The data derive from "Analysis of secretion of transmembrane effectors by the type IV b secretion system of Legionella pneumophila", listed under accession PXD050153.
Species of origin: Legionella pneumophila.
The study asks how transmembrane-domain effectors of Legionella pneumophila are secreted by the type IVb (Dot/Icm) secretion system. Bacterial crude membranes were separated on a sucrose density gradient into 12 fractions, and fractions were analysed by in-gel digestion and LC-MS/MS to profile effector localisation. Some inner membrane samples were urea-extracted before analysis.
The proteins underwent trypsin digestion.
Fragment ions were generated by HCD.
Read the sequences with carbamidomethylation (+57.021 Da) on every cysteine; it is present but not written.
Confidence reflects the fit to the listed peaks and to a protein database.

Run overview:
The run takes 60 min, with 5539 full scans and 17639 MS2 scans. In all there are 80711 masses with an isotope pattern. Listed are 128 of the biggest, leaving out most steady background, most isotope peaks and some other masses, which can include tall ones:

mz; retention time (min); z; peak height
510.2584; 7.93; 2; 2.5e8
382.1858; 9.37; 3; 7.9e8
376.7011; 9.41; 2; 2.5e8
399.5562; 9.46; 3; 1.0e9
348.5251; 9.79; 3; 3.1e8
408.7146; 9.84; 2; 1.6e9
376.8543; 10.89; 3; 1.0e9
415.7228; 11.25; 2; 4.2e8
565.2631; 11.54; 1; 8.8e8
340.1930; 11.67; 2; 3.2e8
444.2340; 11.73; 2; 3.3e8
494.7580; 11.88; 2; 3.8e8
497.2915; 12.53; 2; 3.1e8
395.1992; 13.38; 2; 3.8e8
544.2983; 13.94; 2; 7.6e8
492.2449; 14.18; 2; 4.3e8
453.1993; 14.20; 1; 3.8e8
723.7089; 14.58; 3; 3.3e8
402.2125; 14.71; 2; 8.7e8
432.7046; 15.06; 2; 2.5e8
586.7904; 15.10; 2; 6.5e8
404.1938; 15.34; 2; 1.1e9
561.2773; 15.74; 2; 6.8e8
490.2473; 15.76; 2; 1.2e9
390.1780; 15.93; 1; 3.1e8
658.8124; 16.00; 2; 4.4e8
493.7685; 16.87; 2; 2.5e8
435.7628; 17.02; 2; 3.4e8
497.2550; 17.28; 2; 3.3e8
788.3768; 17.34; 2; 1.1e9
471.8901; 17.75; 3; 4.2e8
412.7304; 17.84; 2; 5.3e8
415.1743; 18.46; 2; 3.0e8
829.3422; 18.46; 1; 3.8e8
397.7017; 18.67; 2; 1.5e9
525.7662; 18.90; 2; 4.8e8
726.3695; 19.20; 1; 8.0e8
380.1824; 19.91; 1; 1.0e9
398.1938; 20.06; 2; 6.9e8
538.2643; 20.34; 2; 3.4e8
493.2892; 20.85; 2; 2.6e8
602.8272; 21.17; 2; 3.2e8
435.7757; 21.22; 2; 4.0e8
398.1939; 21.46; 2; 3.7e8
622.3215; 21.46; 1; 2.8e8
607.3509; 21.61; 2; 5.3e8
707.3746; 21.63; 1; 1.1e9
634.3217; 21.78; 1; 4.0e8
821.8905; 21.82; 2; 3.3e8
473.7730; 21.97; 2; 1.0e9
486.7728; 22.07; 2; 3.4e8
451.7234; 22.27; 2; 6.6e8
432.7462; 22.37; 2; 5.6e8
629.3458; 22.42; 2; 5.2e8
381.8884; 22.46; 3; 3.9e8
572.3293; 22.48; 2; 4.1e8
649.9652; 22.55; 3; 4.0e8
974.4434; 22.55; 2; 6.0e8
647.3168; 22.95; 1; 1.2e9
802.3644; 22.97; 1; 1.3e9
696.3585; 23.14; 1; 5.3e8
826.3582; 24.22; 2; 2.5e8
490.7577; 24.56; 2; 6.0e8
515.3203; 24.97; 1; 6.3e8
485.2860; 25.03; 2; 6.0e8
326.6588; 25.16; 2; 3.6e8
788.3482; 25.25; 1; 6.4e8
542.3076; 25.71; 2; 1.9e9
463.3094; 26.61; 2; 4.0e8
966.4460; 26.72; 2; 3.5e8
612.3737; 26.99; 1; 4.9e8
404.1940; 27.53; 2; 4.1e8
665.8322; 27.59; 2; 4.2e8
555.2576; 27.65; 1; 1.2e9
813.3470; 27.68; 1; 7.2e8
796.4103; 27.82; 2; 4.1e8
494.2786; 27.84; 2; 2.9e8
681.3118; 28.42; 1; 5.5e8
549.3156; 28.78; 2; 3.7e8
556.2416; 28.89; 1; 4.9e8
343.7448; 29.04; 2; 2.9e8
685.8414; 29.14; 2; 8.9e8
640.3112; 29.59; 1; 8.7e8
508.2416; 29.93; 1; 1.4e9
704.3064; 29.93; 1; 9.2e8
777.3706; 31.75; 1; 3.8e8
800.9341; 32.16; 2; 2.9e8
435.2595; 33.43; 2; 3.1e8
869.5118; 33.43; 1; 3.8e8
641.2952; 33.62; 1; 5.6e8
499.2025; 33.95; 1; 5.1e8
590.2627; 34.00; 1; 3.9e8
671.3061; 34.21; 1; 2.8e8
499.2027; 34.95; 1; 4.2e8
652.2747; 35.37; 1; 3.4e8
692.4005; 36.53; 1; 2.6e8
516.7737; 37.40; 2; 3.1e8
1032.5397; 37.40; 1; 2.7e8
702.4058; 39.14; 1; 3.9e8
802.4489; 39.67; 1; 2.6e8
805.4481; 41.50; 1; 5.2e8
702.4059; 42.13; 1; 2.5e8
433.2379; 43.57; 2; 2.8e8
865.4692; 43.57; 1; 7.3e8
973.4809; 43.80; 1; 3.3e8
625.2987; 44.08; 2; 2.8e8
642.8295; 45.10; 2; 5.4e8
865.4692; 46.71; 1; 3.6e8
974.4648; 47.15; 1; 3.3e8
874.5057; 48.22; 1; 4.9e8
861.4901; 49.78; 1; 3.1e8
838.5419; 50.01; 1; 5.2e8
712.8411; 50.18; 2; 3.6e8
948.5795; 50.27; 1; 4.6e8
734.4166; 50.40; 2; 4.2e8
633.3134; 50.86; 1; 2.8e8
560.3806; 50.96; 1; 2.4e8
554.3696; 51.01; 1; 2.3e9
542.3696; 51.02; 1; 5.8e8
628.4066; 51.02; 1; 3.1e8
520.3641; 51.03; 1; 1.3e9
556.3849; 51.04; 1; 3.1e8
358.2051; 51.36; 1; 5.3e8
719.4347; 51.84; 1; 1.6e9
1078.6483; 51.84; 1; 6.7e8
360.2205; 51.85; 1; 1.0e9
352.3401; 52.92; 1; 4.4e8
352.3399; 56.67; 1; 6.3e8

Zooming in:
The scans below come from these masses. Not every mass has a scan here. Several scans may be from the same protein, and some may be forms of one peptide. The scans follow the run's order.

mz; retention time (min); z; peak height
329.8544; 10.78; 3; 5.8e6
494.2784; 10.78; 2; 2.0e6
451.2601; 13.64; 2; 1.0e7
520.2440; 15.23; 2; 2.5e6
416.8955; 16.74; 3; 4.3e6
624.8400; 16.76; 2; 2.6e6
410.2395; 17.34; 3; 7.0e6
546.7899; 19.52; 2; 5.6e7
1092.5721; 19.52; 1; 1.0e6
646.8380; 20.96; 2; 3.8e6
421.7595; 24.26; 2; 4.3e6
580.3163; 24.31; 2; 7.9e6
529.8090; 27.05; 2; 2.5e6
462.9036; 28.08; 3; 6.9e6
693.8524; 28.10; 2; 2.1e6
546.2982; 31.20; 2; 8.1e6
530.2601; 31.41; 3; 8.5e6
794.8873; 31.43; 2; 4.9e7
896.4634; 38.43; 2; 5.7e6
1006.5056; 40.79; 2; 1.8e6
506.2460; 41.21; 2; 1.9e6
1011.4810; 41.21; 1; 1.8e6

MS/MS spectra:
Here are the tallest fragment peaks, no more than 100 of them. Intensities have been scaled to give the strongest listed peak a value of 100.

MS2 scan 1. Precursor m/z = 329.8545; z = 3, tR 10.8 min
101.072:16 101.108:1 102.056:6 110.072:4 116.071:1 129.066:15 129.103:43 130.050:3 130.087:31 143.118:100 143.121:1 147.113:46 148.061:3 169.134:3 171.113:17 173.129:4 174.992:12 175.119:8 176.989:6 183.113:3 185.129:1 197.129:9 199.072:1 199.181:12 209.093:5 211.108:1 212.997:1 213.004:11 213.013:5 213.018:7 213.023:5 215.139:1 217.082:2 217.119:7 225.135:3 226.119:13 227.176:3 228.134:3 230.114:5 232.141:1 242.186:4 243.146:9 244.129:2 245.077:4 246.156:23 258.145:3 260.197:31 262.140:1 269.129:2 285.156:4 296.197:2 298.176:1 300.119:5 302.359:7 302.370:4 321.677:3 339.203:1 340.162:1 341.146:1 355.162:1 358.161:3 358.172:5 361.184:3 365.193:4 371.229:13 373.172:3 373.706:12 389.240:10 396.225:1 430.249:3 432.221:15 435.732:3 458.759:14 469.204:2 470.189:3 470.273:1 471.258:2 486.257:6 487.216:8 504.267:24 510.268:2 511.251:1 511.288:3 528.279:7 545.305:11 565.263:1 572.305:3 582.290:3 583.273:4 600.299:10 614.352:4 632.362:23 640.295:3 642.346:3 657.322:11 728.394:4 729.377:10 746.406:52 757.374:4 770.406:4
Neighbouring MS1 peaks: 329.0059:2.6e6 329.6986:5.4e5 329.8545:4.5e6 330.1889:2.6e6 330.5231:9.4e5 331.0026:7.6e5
Explained peaks: y1 +K (147.11), y2 +L (260.20), y3 +E (389.24), y4 +D (504.27), y5 +K (632.36), y6 +N (746.41), y6^2+ (373.71), y7^2+ +I (430.25), y8^2+ +G (458.76), b2 +AG (129.07), y1-H2O (129.10), y1-NH3 (130.09), y2-H2O (242.19), y3-H2O (371.23), y4-H2O (486.26), y5-H2O (614.35), y6-H2O (728.39), y6-NH3 (729.38), y6-NH3^2+ (365.19), b6-NH3 (582.29), a2 (101.07), internal GIN (285.16), internal KDE-H2O (355.16), internal DEL (358.16), internal NKD (358.17), internal KDE (373.17), internal INKD (471.26), internal NKDE (487.22), K immonium (101.11), E immonium (102.06)
Shortlist:
* AGINKDELK	99%
Protein: Carboxymuconolactone decarboxylase family protein (JBJ86_10360, A0AAN5NF55)

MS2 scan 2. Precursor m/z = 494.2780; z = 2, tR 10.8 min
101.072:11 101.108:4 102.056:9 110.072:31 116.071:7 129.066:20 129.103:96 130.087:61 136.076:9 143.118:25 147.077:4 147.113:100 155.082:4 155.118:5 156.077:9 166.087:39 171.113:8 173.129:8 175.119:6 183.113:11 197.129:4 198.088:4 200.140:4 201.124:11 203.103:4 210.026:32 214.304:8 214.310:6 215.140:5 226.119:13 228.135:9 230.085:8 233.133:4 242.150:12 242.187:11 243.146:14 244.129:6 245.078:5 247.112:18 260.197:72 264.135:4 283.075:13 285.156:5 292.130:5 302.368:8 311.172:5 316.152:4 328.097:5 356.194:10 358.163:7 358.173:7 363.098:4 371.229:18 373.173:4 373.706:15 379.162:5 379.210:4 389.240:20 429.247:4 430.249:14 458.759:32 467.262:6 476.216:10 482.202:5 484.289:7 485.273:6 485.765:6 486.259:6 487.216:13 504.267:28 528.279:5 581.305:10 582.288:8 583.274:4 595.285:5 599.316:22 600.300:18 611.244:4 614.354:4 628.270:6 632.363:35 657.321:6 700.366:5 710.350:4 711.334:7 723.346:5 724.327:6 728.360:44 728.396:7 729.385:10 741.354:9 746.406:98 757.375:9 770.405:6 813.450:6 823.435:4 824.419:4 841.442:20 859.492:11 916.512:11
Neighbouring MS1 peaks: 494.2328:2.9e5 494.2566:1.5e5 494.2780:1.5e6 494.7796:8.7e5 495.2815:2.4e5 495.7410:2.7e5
The same neutral mass as scan 1, in a different charge state and at about the same time. Recurring here: that scan's y2, y3, y4, y5, y6, y6^2+, y7^2+ and y8^2+.
Explained peaks: y1 +K (147.11), y2 +L (260.20), y3 +E (389.24), y4 +D (504.27), y5 +K (632.36), y6 +N (746.41), y6^2+ (373.71), y7 +I (859.49), y7^2+ (430.25), y8 +G (916.51), y8^2+ (458.76), b2 +AG (129.07), b3 +I (242.15), b4 +N (356.19), b5 +K (484.29), b6 +D (599.32), b7 +E (728.36), b8 +L (841.44), y1-H2O (129.10), y1-NH3 (130.09), y2-H2O (242.19), y3-H2O (371.23), y4-H2O (486.26), y5-H2O (614.35), y6-H2O (728.40), y6-NH3 (729.39), b5-NH3 (467.26), b6-H2O (581.31), b6-NH3 (582.29), b7-H2O (710.35), b7-NH3 (711.33), b8-H2O (823.44), b8-NH3 (824.42), a2 (101.07), a7 (700.37), a8 (813.45), parent-H2O^2+ (485.27), parent-NH3^2+ (485.77), internal GI-CO (143.12), internal GI (171.11), internal IN-CO (200.14), internal IN (228.14), internal NK (243.15), internal KD (244.13), internal DE (245.08), internal GIN (285.16), internal DEL (358.16), internal NKD (358.17), internal KDE (373.17), internal NKDE (487.22), K immonium (101.11), E immonium (102.06)
Shortlist:
* AGINKDELK	99%
Protein: Carboxymuconolactone decarboxylase family protein (JBJ86_10360, A0AAN5NF55)

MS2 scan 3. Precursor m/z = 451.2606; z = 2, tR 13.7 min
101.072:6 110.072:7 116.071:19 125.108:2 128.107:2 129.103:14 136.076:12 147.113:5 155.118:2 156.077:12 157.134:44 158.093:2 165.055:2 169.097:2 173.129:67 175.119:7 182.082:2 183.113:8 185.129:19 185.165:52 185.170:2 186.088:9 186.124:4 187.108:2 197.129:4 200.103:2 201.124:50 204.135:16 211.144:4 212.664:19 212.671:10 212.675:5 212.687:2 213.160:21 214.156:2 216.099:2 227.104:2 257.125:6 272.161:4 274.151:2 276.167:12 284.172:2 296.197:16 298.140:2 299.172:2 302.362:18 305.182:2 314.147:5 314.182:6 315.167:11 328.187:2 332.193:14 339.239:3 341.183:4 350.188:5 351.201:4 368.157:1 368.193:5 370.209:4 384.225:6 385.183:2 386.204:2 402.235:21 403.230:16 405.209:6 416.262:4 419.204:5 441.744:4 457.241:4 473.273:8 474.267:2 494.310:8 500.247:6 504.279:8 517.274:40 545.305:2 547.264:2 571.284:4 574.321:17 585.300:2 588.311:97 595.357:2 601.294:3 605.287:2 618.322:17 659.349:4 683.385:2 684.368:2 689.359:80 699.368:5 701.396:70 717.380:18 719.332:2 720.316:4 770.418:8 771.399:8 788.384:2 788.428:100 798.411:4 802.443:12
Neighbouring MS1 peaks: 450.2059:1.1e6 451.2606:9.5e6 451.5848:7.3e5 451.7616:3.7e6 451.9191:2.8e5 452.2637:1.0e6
Explained peaks: y1 +K (147.11), y2 +G (204.14), y3 +Q (332.19), y4 +A (403.23), y5 +N (517.27), y6 +A (588.31), y7 +I (701.40), y7^2+ (351.20), y8 +S (788.43), b2 +IS (201.12), y1-H2O (129.10), y2-H2O (186.12), y2-NH3 (187.11), y3-H2O (314.18), y3-NH3 (315.17), y4-NH3 (386.20), y5-NH3 (500.25), y6-NH3 (571.28), y7-NH3 (684.37), y8-H2O (770.42), y8-NH3 (771.40), b2-H2O (183.11), b3-H2O (296.20), a2 (173.13), internal IA-CO (157.13), internal AN-CO (158.09), internal IA (185.13), internal AN (186.09), internal AQ (200.10), internal ANA (257.13), internal SIA (272.16), internal IAN (299.17), internal NAQ (314.15), internal IANA (370.21), internal ANAQ (385.18), Q immonium (101.07)
Shortlist:
* ISIANAQGK	99%
Protein: Carboxymuconolactone decarboxylase family protein (JBJ86_10360, A0AAN5NF55)

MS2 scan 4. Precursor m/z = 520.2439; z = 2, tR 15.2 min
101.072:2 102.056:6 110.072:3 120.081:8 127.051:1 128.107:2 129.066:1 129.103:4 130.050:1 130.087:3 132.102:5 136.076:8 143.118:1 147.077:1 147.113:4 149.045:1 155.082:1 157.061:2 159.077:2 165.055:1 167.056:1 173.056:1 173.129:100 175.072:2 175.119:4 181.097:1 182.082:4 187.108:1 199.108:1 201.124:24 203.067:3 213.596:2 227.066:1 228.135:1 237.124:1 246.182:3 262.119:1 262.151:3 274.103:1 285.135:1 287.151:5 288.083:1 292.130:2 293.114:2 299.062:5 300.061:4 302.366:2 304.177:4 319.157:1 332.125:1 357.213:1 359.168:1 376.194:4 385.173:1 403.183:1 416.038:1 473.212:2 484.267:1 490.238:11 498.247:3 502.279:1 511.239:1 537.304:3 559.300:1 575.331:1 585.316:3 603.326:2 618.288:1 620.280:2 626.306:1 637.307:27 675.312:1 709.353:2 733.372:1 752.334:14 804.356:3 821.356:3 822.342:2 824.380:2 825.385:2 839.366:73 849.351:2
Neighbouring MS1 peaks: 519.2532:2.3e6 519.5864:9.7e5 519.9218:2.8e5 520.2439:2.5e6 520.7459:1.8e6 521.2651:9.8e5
Explained peaks: y1 +R (175.12), y2 +S (262.15), y3 +N (376.19), y4 +N (490.24), y5 +F (637.31), y5^2+ (319.16), y6 +D (752.33), y7 +S (839.37), b2 +SL (201.12), b4 +SD (403.18), y3-NH3 (359.17), y4-NH3 (473.21), y5-NH3 (620.28), y7-H2O (821.36), y7-NH3 (822.34), b4-H2O (385.17), a2 (173.13), parent-H2O^2+ (511.24), internal SD-CO (175.07), internal SD (203.07), internal FN (262.12), F immonium (120.08)
Shortlist:
* SLSDFNNSR	99%
Protein: Outer membrane beta-barrel protein (C3928_04380, A0A2S6F1G0)

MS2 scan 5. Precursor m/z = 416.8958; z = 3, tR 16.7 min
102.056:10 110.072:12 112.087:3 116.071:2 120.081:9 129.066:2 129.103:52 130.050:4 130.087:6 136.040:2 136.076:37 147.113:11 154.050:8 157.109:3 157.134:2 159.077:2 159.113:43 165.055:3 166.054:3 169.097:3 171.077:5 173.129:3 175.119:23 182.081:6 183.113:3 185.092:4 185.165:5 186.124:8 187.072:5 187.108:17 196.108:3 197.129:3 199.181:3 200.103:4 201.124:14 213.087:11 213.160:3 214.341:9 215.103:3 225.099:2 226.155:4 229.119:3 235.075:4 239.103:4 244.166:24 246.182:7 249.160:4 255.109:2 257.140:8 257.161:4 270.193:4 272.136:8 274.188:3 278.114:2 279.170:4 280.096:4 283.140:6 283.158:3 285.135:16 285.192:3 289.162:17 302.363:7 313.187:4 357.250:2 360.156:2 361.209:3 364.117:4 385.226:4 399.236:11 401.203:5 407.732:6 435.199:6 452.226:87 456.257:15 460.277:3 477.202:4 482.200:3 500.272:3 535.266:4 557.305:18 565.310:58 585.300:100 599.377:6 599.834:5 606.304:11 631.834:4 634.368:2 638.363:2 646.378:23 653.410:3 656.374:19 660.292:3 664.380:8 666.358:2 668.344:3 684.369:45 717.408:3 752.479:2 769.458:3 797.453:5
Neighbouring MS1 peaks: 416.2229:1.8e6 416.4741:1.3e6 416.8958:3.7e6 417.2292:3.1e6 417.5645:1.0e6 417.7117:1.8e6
Explained peaks: y1 +R (175.12), y2 +N (289.16), y3 +Y (452.23), y4 +L (565.31), y4^2+ (283.16), y5 +V (664.38), b2 +RI (270.19), b3 +E (399.24), b4 +G (456.26), b5 +E (585.30), b6 +V (684.37), b7 +L (797.45), y1-H2O (157.11), y2-NH3 (272.14), y3-NH3 (435.20), b6-H2O (666.36), a5 (557.31), a6 (656.37), a7 (769.46), internal EG-CO (159.08), internal VL-CO (185.17), internal EG (187.07), internal EV-CO (201.12), internal VL (213.16), internal EV (229.12), internal YN (278.11), E immonium (102.06), R-NH3 immonium (112.09), Y immonium (136.08)
Shortlist:
* RIEGEVLYNR	99%
Protein: Outer membrane beta-barrel protein (C3928_04380, A0A2S6F1G0)

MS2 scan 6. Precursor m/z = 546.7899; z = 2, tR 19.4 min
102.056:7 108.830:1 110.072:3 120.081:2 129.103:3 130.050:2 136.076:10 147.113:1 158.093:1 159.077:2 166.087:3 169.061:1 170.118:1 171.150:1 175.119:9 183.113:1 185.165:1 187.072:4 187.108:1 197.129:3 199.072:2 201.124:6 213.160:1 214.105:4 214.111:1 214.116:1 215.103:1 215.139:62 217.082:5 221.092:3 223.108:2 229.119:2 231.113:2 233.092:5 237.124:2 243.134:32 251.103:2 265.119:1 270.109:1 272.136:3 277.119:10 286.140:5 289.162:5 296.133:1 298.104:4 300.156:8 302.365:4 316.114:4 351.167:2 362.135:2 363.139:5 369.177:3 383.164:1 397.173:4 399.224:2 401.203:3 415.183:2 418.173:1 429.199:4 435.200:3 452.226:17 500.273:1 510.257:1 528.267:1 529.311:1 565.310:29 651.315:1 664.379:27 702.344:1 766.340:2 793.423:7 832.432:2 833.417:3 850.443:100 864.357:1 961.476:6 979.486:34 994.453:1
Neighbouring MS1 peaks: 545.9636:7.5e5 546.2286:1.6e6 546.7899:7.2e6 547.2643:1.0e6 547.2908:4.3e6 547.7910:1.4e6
Against scan 5, the neutral mass is about 156.10 Da lighter. The peaks in common include that scan's y1, y2, y3, y4 and y5. Shifted by that mass: that scan's b3 to 243.13 (b2 here), b4 to 300.16 (b3 here), b5 to 429.20 (b4 here), b6 to 528.27 (b5 here).
Explained peaks: y1 +R (175.12), y2 +N (289.16), y3 +Y (452.23), y4 +L (565.31), y5 +V (664.38), y6 +E (793.42), y7 +G (850.44), y8 +E (979.49), b2 +IE (243.13), b3 +G (300.16), b4 +E (429.20), b5 +V (528.27), y1-NH3 (158.09), y2-NH3 (272.14), y3-NH3 (435.20), y7-H2O (832.43), y7-NH3 (833.42), y8-H2O (961.48), b5-H2O (510.26), a2 (215.14), a4 (401.20), a5 (500.27), internal EG-CO (159.08), internal EG-H2O (169.06), internal VL-CO (185.17), internal EG (187.07), internal EV-CO (201.12), internal VL (213.16), internal EV (229.12), internal GEV (286.14), internal EGE-H2O (298.10), internal EGE (316.11), internal GEVL (399.22), internal EGEV (415.18), E immonium (102.06), Y immonium (136.08)
Shortlist:
* IEGEVLYNR	99%
Protein: Outer membrane beta-barrel protein (C3928_04380, A0A2S6F1G0)

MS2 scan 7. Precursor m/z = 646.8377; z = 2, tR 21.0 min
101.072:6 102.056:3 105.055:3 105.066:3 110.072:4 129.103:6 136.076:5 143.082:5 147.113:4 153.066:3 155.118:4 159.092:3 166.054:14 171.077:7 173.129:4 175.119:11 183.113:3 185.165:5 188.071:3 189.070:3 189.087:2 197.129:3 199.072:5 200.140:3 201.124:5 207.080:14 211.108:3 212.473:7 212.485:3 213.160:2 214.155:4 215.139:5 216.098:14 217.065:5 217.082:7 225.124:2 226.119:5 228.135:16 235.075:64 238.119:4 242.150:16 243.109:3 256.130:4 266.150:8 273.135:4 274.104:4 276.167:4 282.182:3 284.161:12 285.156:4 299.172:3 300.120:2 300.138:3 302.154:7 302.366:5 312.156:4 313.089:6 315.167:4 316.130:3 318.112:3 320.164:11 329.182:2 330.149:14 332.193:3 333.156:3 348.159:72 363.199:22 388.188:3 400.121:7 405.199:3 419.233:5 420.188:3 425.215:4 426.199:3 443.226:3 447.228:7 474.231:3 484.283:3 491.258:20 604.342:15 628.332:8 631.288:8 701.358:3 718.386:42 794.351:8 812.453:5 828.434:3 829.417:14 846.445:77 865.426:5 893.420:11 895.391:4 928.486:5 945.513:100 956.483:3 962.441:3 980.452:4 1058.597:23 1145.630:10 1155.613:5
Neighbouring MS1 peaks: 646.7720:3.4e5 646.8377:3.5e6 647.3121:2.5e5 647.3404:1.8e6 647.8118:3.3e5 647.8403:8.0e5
Explained peaks: y1 +R (175.12), y2 +T (276.17), y3 +S (363.20), y4 +Q (491.26), y5 +L (604.34), y6 +N (718.39), y7 +Q (846.45), y8 +V (945.51), y9 +I (1058.60), y10 +S (1145.63), b2 +M[Oxidation]S (235.08), b3 +I (348.16), b4 +V (447.23), y4-NH3 (474.23), y6-NH3 (701.36), y7-H2O (828.43), y7-NH3 (829.42), y8-NH3 (928.49), b2-CH4SO (171.08), b2-H2O (217.07), b3-CH4SO (284.16), b3-H2O (330.15), a2 (207.08), a3 (320.16), a4 (419.23), internal SI-CO (173.13), internal SI-H2O (183.11), internal IV-CO (185.17), internal ST (189.09), internal VQ-CO (200.14), internal SI (201.12), internal IV (213.16), internal LQ-CO (214.16), internal QS (216.10), internal VQ (228.14), internal LQ (242.15), internal QN (243.11), internal LQS (329.18), internal NLQS (443.23), Q immonium (101.07)
Shortlist:
* M[Oxidation]SIVQNLQSTR	99%
Protein: Type IV pilus assembly protein PilN (NCTC12000_01086, A0A378K2G2)

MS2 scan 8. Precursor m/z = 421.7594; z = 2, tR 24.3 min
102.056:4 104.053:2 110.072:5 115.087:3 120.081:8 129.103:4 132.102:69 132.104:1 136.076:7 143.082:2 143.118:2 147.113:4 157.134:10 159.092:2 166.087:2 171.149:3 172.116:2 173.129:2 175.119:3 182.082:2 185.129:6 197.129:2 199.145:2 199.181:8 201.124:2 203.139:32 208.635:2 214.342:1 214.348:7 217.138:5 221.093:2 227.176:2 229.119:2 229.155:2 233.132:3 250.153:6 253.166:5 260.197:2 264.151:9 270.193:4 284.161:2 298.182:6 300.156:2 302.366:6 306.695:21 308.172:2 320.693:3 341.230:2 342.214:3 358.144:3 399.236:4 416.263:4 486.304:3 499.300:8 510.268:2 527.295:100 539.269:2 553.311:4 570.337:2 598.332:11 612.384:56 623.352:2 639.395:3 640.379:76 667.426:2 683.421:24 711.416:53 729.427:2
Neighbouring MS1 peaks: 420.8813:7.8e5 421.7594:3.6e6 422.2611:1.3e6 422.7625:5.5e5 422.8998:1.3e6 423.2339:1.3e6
Explained peaks: y1 +L (132.10), y2 +A (203.14), y6 (729.43), b2 +LR (270.19), b3 +E (399.24), b4 +Q (527.30), b4^2+ (264.15), b5 +I (640.38), b5^2+ (320.69), b6 +A (711.42), y2-H2O (185.13), b2-NH3 (253.17), b4-NH3 (510.27), b5-NH3 (623.35), a4 (499.30), a5 (612.38), a6 (683.42), E immonium (102.06)
Shortlist:
* LREQIAL	99%
Protein: Carboxymuconolactone decarboxylase family protein (JBJ86_10360, A0AAN5NF55)

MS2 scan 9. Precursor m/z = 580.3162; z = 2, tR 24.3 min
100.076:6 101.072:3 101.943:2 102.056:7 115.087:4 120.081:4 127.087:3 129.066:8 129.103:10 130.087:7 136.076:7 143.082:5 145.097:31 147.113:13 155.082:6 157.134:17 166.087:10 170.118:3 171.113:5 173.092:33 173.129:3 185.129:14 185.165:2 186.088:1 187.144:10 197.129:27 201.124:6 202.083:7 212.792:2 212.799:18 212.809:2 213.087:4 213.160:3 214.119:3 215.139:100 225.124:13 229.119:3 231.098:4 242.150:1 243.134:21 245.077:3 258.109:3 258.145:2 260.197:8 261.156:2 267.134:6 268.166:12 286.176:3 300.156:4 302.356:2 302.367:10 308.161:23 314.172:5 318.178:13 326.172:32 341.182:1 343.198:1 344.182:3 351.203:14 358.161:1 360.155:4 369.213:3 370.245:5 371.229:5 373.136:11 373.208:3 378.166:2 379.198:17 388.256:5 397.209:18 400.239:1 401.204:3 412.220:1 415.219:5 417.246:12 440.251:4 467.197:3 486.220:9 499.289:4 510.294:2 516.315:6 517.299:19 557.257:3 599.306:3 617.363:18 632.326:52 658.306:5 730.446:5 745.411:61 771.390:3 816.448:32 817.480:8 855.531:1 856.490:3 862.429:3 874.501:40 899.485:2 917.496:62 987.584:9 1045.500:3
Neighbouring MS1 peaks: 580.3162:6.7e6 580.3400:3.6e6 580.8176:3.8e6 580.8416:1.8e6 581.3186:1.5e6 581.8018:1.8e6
Explained peaks: y1 +K (147.11), y2 +I (260.20), y3 +Q (388.26), y4 +E (517.30), y5 +D (632.33), y6 +L (745.41), y6^2+ (373.21), y7 +A (816.45), y8 +T (917.50), b2 +EI (243.13), b3 +T (344.18), b4 +A (415.22), y1-H2O (129.10), y1-NH3 (130.09), y3-H2O (370.25), y3-NH3 (371.23), y4-H2O (499.29), y8-H2O (899.49), b2-H2O (225.12), b3-H2O (326.17), b4-H2O (397.21), b5-H2O (510.29), a1 (102.06), a2 (215.14), internal AL-CO (157.13), internal AL (185.13), internal LD-CO (201.12), internal LD (229.12), internal QI (242.15), internal DE (245.08), internal EQ (258.11), internal ALD (300.16), internal LDE (358.16), internal DEQ (373.14), internal TALD (401.20), internal LDEQ (486.22), Q immonium (101.07)
Shortlist:
* EITALDEQIK	99%
Protein: Type IV pilus assembly protein PilN (NCTC12000_01086, A0A378K2G2)
Another precursor seems to contribute: ATIGSITVVGNK/2 at m/z 580.34, with b2 (173.09), y2 (261.16), b3 (286.18), y3 (318.18), b4 (343.20), y4 (417.25), y5 (516.32), y6 (617.36), y7 (730.45), y8 (817.48), y9 (874.50), y10 (987.58)

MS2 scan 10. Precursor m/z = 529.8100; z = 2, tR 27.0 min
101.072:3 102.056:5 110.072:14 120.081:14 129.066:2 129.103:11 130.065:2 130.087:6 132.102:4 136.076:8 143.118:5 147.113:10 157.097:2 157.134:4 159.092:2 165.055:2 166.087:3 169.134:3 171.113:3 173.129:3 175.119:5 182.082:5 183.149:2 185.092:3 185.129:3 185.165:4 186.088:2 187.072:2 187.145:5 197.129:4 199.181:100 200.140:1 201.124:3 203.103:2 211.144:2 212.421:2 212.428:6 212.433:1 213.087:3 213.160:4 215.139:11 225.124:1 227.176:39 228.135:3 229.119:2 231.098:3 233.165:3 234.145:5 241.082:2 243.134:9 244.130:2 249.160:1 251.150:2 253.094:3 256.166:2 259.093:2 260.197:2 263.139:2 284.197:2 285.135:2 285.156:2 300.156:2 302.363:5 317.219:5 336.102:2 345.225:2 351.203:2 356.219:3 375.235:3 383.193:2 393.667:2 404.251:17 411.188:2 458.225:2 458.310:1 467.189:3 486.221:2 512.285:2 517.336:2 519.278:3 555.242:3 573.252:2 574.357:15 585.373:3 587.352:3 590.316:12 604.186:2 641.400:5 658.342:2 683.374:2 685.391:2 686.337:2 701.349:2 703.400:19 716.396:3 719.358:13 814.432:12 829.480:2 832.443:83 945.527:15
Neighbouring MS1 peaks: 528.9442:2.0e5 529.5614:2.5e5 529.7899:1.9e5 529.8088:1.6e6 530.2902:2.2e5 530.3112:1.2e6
Explained peaks: y1 +K (147.11), y2 +I (260.20), y3 +G (317.22), y4 +S (404.25), y5 +L (517.34), y6 +G (574.36), y7 +E (703.40), y8 +E (832.44), y9 +L (945.53), b2 +LL (227.18), b3 +E (356.22), y1-H2O (129.10), y1-NH3 (130.09), y7-H2O (685.39), y8-H2O (814.43), a2 (199.18), internal GL-CO (143.12), internal GL (171.11), internal LS-CO (173.13), internal EG (187.07), internal LS (201.12), internal LE-CO (215.14), internal LE-H2O (225.12), internal EE-CO (231.10), internal EE-H2O (241.08), internal LE (243.13), internal EE (259.09), internal EGL (300.16), E immonium (102.06)
Shortlist:
* LLEEGLSGIK	99%
Protein: SDR family NAD(P)-dependent oxidoreductase (JBJ86_10440, A0AAN5T143)

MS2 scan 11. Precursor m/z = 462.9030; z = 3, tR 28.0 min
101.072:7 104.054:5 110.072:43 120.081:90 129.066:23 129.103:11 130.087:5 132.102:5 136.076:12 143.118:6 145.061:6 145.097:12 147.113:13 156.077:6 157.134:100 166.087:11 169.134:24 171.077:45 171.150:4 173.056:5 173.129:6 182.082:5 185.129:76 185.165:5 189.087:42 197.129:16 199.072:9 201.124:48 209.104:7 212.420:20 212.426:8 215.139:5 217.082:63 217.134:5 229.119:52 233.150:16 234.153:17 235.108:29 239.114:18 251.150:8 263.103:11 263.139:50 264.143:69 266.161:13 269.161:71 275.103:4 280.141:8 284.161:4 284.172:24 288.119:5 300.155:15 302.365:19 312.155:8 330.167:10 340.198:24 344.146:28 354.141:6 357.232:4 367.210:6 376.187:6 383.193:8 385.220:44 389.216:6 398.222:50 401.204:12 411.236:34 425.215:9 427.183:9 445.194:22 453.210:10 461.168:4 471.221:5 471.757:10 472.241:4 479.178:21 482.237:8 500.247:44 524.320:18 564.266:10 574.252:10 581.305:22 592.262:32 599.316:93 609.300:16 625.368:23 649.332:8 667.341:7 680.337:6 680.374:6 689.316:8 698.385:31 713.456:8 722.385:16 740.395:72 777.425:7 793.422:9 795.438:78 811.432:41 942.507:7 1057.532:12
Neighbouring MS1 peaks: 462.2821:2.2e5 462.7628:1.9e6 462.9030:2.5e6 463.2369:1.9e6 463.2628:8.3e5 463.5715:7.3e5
Explained peaks: y1 +K (147.11), y2 +H (284.17), y3 +T (385.22), y4 +D (500.25), y5 +V (599.32), y6 +V (698.39), y7 +P (795.44), y7^2+ (398.22), y8 +F (942.51), y8^2+ (471.76), y9 +D (1057.53), b2 +TD (217.08), b3 +I (330.17), b4 +D (445.19), b5 +F (592.26), b6 +P (689.32), y1-H2O (129.10), y1-NH3 (130.09), y2-H2O (266.16), y3-H2O (367.21), y4-H2O (482.24), y5-H2O (581.31), y6-H2O (680.37), y7-H2O (777.43), y7-H2O^2+ (389.22), b2-H2O (199.07), b3-H2O (312.16), b4-H2O (427.18), b5-H2O (574.25), a2 (189.09), a5 (564.27), internal DID (344.15), internal DTH (354.14), internal IDF (376.19), internal VDTH (453.21), internal PVVDTH (649.33), H immonium (110.07), F immonium (120.08)
Shortlist:
* TDIDFPVVDTHK	99%
Protein: Carboxymuconolactone decarboxylase family protein (JBJ86_10360, A0AAN5NF55)

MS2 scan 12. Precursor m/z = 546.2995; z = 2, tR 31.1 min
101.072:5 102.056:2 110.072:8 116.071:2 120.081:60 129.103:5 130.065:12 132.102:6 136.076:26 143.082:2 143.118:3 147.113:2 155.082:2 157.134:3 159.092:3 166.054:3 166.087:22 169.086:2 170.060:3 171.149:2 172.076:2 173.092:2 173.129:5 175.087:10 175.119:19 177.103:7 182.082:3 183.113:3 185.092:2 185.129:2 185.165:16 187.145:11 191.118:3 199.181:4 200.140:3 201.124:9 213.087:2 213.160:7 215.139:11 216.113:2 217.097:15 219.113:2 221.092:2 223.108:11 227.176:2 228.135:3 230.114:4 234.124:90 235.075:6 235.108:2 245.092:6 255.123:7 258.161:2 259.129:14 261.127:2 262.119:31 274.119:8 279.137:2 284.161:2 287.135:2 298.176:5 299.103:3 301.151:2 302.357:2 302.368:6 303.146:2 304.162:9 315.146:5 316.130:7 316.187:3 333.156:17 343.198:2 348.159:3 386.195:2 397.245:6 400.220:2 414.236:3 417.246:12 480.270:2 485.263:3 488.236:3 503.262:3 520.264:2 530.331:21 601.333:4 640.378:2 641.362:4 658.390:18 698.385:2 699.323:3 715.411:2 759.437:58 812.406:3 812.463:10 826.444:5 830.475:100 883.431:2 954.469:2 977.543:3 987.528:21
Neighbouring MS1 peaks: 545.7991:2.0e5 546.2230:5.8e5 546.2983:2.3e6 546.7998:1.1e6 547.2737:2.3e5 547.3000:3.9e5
Explained peaks: y1 +R (175.12), y2 +E (304.16), y3 +I (417.25), y4 +L (530.33), y5 +Q (658.39), y6 +T (759.44), y7 +A (830.48), y8 +F (977.54), b2 +NF (262.12), b3 +A (333.16), y2-NH3 (287.14), y3-NH3 (400.22), y5-H2O (640.38), y5-NH3 (641.36), y7-H2O (812.46), y8-H2O^2+ (480.27), b2-NH3 (245.09), b3-H2O (315.15), b3-NH3 (316.13), a2 (234.12), internal AT-H2O (155.08), internal AT (173.09), internal FA-CO (191.12), internal LI-CO (199.18), internal FA (219.11), internal LI (227.18), internal TQ (230.11), internal ATQ (301.15), internal TQL (343.20), internal ATQL (414.24), Q immonium (101.07), E immonium (102.06), F immonium (120.08)
Shortlist:
* NFATQLIER	99%
Protein: Carboxymuconolactone decarboxylase family protein (JBJ86_10360, A0AAN5NF55)

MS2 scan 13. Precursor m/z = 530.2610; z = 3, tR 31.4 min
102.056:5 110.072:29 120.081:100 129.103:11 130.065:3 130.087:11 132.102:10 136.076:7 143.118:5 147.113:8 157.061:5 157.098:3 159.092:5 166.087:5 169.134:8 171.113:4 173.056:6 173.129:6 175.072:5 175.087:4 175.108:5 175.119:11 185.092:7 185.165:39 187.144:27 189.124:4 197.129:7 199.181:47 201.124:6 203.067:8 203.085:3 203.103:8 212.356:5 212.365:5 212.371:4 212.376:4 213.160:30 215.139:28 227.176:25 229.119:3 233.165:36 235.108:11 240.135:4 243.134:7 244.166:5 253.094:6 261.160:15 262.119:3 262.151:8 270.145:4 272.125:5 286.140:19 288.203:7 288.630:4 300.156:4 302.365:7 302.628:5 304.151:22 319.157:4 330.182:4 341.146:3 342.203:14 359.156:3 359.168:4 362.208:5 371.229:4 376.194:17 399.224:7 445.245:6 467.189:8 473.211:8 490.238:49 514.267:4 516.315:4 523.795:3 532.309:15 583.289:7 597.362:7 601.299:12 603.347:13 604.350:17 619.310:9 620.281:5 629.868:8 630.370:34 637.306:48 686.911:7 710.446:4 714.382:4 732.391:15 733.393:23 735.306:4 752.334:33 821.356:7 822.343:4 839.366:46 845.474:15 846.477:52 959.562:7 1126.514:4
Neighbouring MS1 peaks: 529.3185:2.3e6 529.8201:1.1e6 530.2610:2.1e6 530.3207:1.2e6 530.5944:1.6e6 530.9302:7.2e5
Against scan 4, this peptide measures about 549.29 Da heavier. Recurring here: that scan's y1, y2, y3, y4, y5, y5^2+, y6 and y7.
Explained peaks: y1 +R (175.12), y2 +S (262.15), y3 +N (376.19), y4 +N (490.24), y5 +F (637.31), y5^2+ (319.16), y6 +D (752.33), y7 +S (839.37), y10 +SSL (1126.51), b2 +FL (261.16), b3 +T (362.21), y3-NH3 (359.17), y4-NH3 (473.21), y5-NH3 (620.28), y6-NH3 (735.31), y7-H2O (821.36), y7-NH3 (822.34), b4-H2O (445.25), b6-H2O (619.31), b7-H2O (732.39), a2 (233.17), F immonium (120.08)
Shortlist:
* FLTTSSLSDFNNSR	99%
Protein: Outer membrane beta-barrel protein (C3928_04380, A0A2S6F1G0)

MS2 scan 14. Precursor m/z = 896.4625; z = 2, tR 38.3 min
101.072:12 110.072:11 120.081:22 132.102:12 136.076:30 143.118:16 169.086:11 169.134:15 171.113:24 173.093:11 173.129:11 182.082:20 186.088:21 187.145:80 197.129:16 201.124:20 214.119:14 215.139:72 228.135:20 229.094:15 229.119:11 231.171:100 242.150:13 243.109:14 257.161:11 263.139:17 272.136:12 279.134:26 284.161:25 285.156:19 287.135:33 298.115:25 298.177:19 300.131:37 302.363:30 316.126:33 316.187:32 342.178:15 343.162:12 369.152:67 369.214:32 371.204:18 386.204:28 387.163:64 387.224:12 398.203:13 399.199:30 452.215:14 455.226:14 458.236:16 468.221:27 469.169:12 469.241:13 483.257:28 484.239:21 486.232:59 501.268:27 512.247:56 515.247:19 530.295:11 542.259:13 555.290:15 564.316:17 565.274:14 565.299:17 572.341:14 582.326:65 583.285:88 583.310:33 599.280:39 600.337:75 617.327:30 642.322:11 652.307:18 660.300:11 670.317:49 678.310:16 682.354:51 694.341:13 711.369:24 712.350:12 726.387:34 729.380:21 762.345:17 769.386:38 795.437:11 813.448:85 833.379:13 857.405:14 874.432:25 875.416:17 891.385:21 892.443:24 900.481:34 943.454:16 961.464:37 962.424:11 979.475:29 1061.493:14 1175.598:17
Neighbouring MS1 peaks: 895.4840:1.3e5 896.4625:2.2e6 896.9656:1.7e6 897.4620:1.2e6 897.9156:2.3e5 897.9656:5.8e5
Explained peaks: y1 +L (132.10), y2 +V (231.17), y7 (530.30), y8 +S (617.33), y10 +PV (813.45), y11 +S (900.48), b2 +TI (215.14), b3 +T (316.19), b4 +A (387.22), b5 +N (501.27), b6 +V (600.34), b7 +E (729.38), b8 +Y (892.44), b9 +S (979.48), b11 +PV (1175.60), y10-H2O (795.44), b2-H2O (197.13), b3-H2O (298.18), b4-H2O (369.21), b5-H2O (483.26), b5-NH3 (484.24), b6-H2O (582.33), b6-NH3 (583.31), b7-H2O (711.37), b7-NH3 (712.35), b8-H2O (874.43), b8-NH3 (875.42), b9-H2O (961.46), a2 (187.15), a6 (572.34), internal GGA (186.09), internal GAV (228.14), internal GGGG (229.09), internal GGGA (243.11), internal SPV (284.16), internal ANV (285.16), internal TAN (287.14), internal NVE (343.16), internal TANV (386.20), internal PVSGG (398.20), internal PVSGGG (455.23), Y immonium (136.08)
Shortlist:
* TITANVEYSPVSGGGGAVL	99%
Protein: Outer membrane beta-barrel protein (C3928_04380, A0A2S6F1G0)

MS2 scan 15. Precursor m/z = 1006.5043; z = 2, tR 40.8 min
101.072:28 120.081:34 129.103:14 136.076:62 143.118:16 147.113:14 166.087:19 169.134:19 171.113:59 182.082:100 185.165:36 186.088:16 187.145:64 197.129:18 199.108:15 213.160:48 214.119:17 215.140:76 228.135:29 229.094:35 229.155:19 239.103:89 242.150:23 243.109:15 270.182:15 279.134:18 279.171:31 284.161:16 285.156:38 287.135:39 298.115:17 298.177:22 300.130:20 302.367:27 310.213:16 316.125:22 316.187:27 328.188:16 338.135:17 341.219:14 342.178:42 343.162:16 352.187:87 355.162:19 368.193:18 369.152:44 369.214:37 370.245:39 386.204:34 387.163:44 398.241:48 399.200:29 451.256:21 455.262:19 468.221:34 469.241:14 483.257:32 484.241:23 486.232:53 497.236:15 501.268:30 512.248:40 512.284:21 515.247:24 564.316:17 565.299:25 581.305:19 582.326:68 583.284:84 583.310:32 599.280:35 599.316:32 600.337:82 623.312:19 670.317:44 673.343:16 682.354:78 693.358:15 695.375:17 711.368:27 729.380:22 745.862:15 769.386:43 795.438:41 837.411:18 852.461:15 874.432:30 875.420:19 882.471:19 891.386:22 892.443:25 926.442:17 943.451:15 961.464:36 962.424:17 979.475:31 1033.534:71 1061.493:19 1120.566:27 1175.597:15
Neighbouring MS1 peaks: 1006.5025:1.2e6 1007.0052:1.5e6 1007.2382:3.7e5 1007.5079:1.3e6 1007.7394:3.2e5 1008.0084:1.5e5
Relative to scan 14, this peptide measures about 220.08 Da heavier. Recurring here: scan 14's b2, b3, b5, b6, b7, b8, b9 and b11. Shifted by that mass: that scan's y1 to 352.19 (y3 here), y2 to 451.26 (y4 here), y8 to 837.41 (y10 here), y10 to 1033.53 (y12 here), y11 to 1120.57 (y13 here).
Explained peaks: y1 +Y (182.08), y2 +G (239.10), y3 +L (352.19), y4 +V (451.26), y8 (693.36), y10 +SG (837.41), y12 +PV (1033.53), y13 +S (1120.57), b2 +TI (215.14), b3 +T (316.19), b5 +AN (501.27), b6 +V (600.34), b7 +E (729.38), b8 +Y (892.44), b9 +S (979.48), b11 +PV (1175.60), b2-H2O (197.13), b3-H2O (298.18), b4-H2O (369.21), b5-H2O (483.26), b5-NH3 (484.24), b6-H2O (582.33), b6-NH3 (583.31), b7-H2O (711.37), b8-H2O (874.43), b8-NH3 (875.42), b9-H2O (961.46), a2 (187.15), internal GGA (186.09), internal GAV (228.14), internal GGGG (229.09), internal GGGA (243.11), internal VLG (270.18), internal SPV (284.16), internal ANV (285.16), internal TAN (287.14), internal GAVL (341.22), internal NVE (343.16), internal TANV (386.20), Y immonium (136.08)
Shortlist:
* TITANVEYSPVSGGGGAVLGY	99%
Protein: Outer membrane beta-barrel protein (C3928_04380, A0A2S6F1G0)

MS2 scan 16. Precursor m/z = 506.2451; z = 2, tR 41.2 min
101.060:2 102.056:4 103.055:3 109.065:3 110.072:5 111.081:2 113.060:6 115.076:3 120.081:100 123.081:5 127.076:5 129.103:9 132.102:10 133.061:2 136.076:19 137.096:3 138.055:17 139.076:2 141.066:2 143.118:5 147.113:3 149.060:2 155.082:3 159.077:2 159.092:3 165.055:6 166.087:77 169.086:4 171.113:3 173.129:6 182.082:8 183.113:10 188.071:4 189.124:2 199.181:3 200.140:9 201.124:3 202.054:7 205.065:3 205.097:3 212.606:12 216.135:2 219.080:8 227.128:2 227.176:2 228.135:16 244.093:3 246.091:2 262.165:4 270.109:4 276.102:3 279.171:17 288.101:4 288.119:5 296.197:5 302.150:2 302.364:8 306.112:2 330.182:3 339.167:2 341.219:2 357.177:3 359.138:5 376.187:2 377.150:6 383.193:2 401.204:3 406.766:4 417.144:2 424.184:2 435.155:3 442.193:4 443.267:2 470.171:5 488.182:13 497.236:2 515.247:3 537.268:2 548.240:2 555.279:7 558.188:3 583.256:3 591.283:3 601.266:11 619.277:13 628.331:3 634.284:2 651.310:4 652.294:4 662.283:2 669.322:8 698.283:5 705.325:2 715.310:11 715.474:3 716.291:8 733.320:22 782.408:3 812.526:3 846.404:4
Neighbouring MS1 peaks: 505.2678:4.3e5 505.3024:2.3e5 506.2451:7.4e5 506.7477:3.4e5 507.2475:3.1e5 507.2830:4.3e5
Explained peaks: y1 +F (166.09), y2 +L (279.17), b2 +AM[Oxidation] (219.08), b3 +G (276.10), b4 +T (377.15), b6 +EL (619.28), b7 +N (733.32), b8 +L (846.40), y3-NH3 (376.19), b2-CH4SO (155.08), b4-H2O (359.14), b5-CH4SO (442.19), b5-H2O (488.18), b6-CH4SO (555.28), b6-H2O (601.27), b7-CH4SO (669.32), b7-H2O (715.31), b7-NH3 (716.29), b8-CH4SO (782.41), a6 (591.28), a7 (705.33), parent-H2O^2+ (497.24), internal GT-H2O (141.07), internal GT (159.08), internal LN-CO (200.14), internal M[Oxidation]G (205.07), internal LN (228.14), internal GTE-H2O (270.11), internal M[Oxidation]GT-H2O (288.10), internal GTE (288.12), internal M[Oxidation]GT (306.11), internal ELN-H2O (339.17), internal LNL (341.22), internal ELN (357.18), internal GTEL (401.20), internal M[Oxidation]GTE (435.16), E immonium (102.06), F immonium (120.08)
Shortlist:
* AM[Oxidation]GTELNLF	99%
Protein: Carboxymuconolactone decarboxylase family protein (JBJ86_10360, A0AAN5NF55)

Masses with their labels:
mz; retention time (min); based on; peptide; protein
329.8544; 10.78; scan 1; AGINKDELK; Carboxymuconolactone decarboxylase family protein (A0AAN5NF55)
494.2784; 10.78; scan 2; AGINKDELK; Carboxymuconolactone decarboxylase family protein (A0AAN5NF55)
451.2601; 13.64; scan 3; ISIANAQGK; Carboxymuconolactone decarboxylase family protein (A0AAN5NF55)
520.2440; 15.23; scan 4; SLSDFNNSR; Outer membrane beta-barrel protein (A0A2S6F1G0)
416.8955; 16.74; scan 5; RIEGEVLYNR; Outer membrane beta-barrel protein (A0A2S6F1G0)
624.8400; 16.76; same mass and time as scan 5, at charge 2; RIEGEVLYNR; Outer membrane beta-barrel protein (A0A2S6F1G0)
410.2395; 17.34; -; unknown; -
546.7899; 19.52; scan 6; IEGEVLYNR; Outer membrane beta-barrel protein (A0A2S6F1G0)
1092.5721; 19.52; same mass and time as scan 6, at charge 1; IEGEVLYNR; Outer membrane beta-barrel protein (A0A2S6F1G0)
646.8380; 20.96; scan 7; M[Oxidation]SIVQNLQSTR; Type IV pilus assembly protein PilN (A0A378K2G2)
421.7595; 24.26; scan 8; LREQIAL; Carboxymuconolactone decarboxylase family protein (A0AAN5NF55)
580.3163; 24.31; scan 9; EITALDEQIK; Type IV pilus assembly protein PilN (A0A378K2G2)
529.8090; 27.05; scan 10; LLEEGLSGIK; SDR family NAD(P)-dependent oxidoreductase (A0AAN5T143)
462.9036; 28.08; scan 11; TDIDFPVVDTHK; Carboxymuconolactone decarboxylase family protein (A0AAN5NF55)
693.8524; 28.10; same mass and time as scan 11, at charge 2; TDIDFPVVDTHK; Carboxymuconolactone decarboxylase family protein (A0AAN5NF55)
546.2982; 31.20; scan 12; NFATQLIER; Carboxymuconolactone decarboxylase family protein (A0AAN5NF55)
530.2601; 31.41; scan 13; FLTTSSLSDFNNSR; Outer membrane beta-barrel protein (A0A2S6F1G0)
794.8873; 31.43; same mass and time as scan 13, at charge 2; FLTTSSLSDFNNSR; Outer membrane beta-barrel protein (A0A2S6F1G0)
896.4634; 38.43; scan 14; TITANVEYSPVSGGGGAVL; Outer membrane beta-barrel protein (A0A2S6F1G0)
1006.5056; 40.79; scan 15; TITANVEYSPVSGGGGAVLGY; Outer membrane beta-barrel protein (A0A2S6F1G0)
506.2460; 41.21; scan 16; AM[Oxidation]GTELNLF; Carboxymuconolactone decarboxylase family protein (A0AAN5NF55)
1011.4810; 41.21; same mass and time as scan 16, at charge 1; AM[Oxidation]GTELNLF; Carboxymuconolactone decarboxylase family protein (A0AAN5NF55)

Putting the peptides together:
- Scans 1, 2, 3, 8, 11, 12 and 16: 6 peptides of Carboxymuconolactone decarboxylase family protein (JBJ86_10360, A0AAN5NF55). These scans cover residues 7-15, 26-34, 63-69, 91-99, 116-124 and 168-179 of its 184 residues.
- Scans 4, 5, 6, 13, 14 and 15: 6 peptides of Outer membrane beta-barrel protein (C3928_04380, A0A2S6F1G0). These scans cover residues 53-73, 79-88 and 214-227 of its 245 residues.
- Scans 7 and 9: 2 peptides of Type IV pilus assembly protein PilN (NCTC12000_01086, A0A378K2G2). These scans cover residues 60-69 and 85-95 of its 182 residues.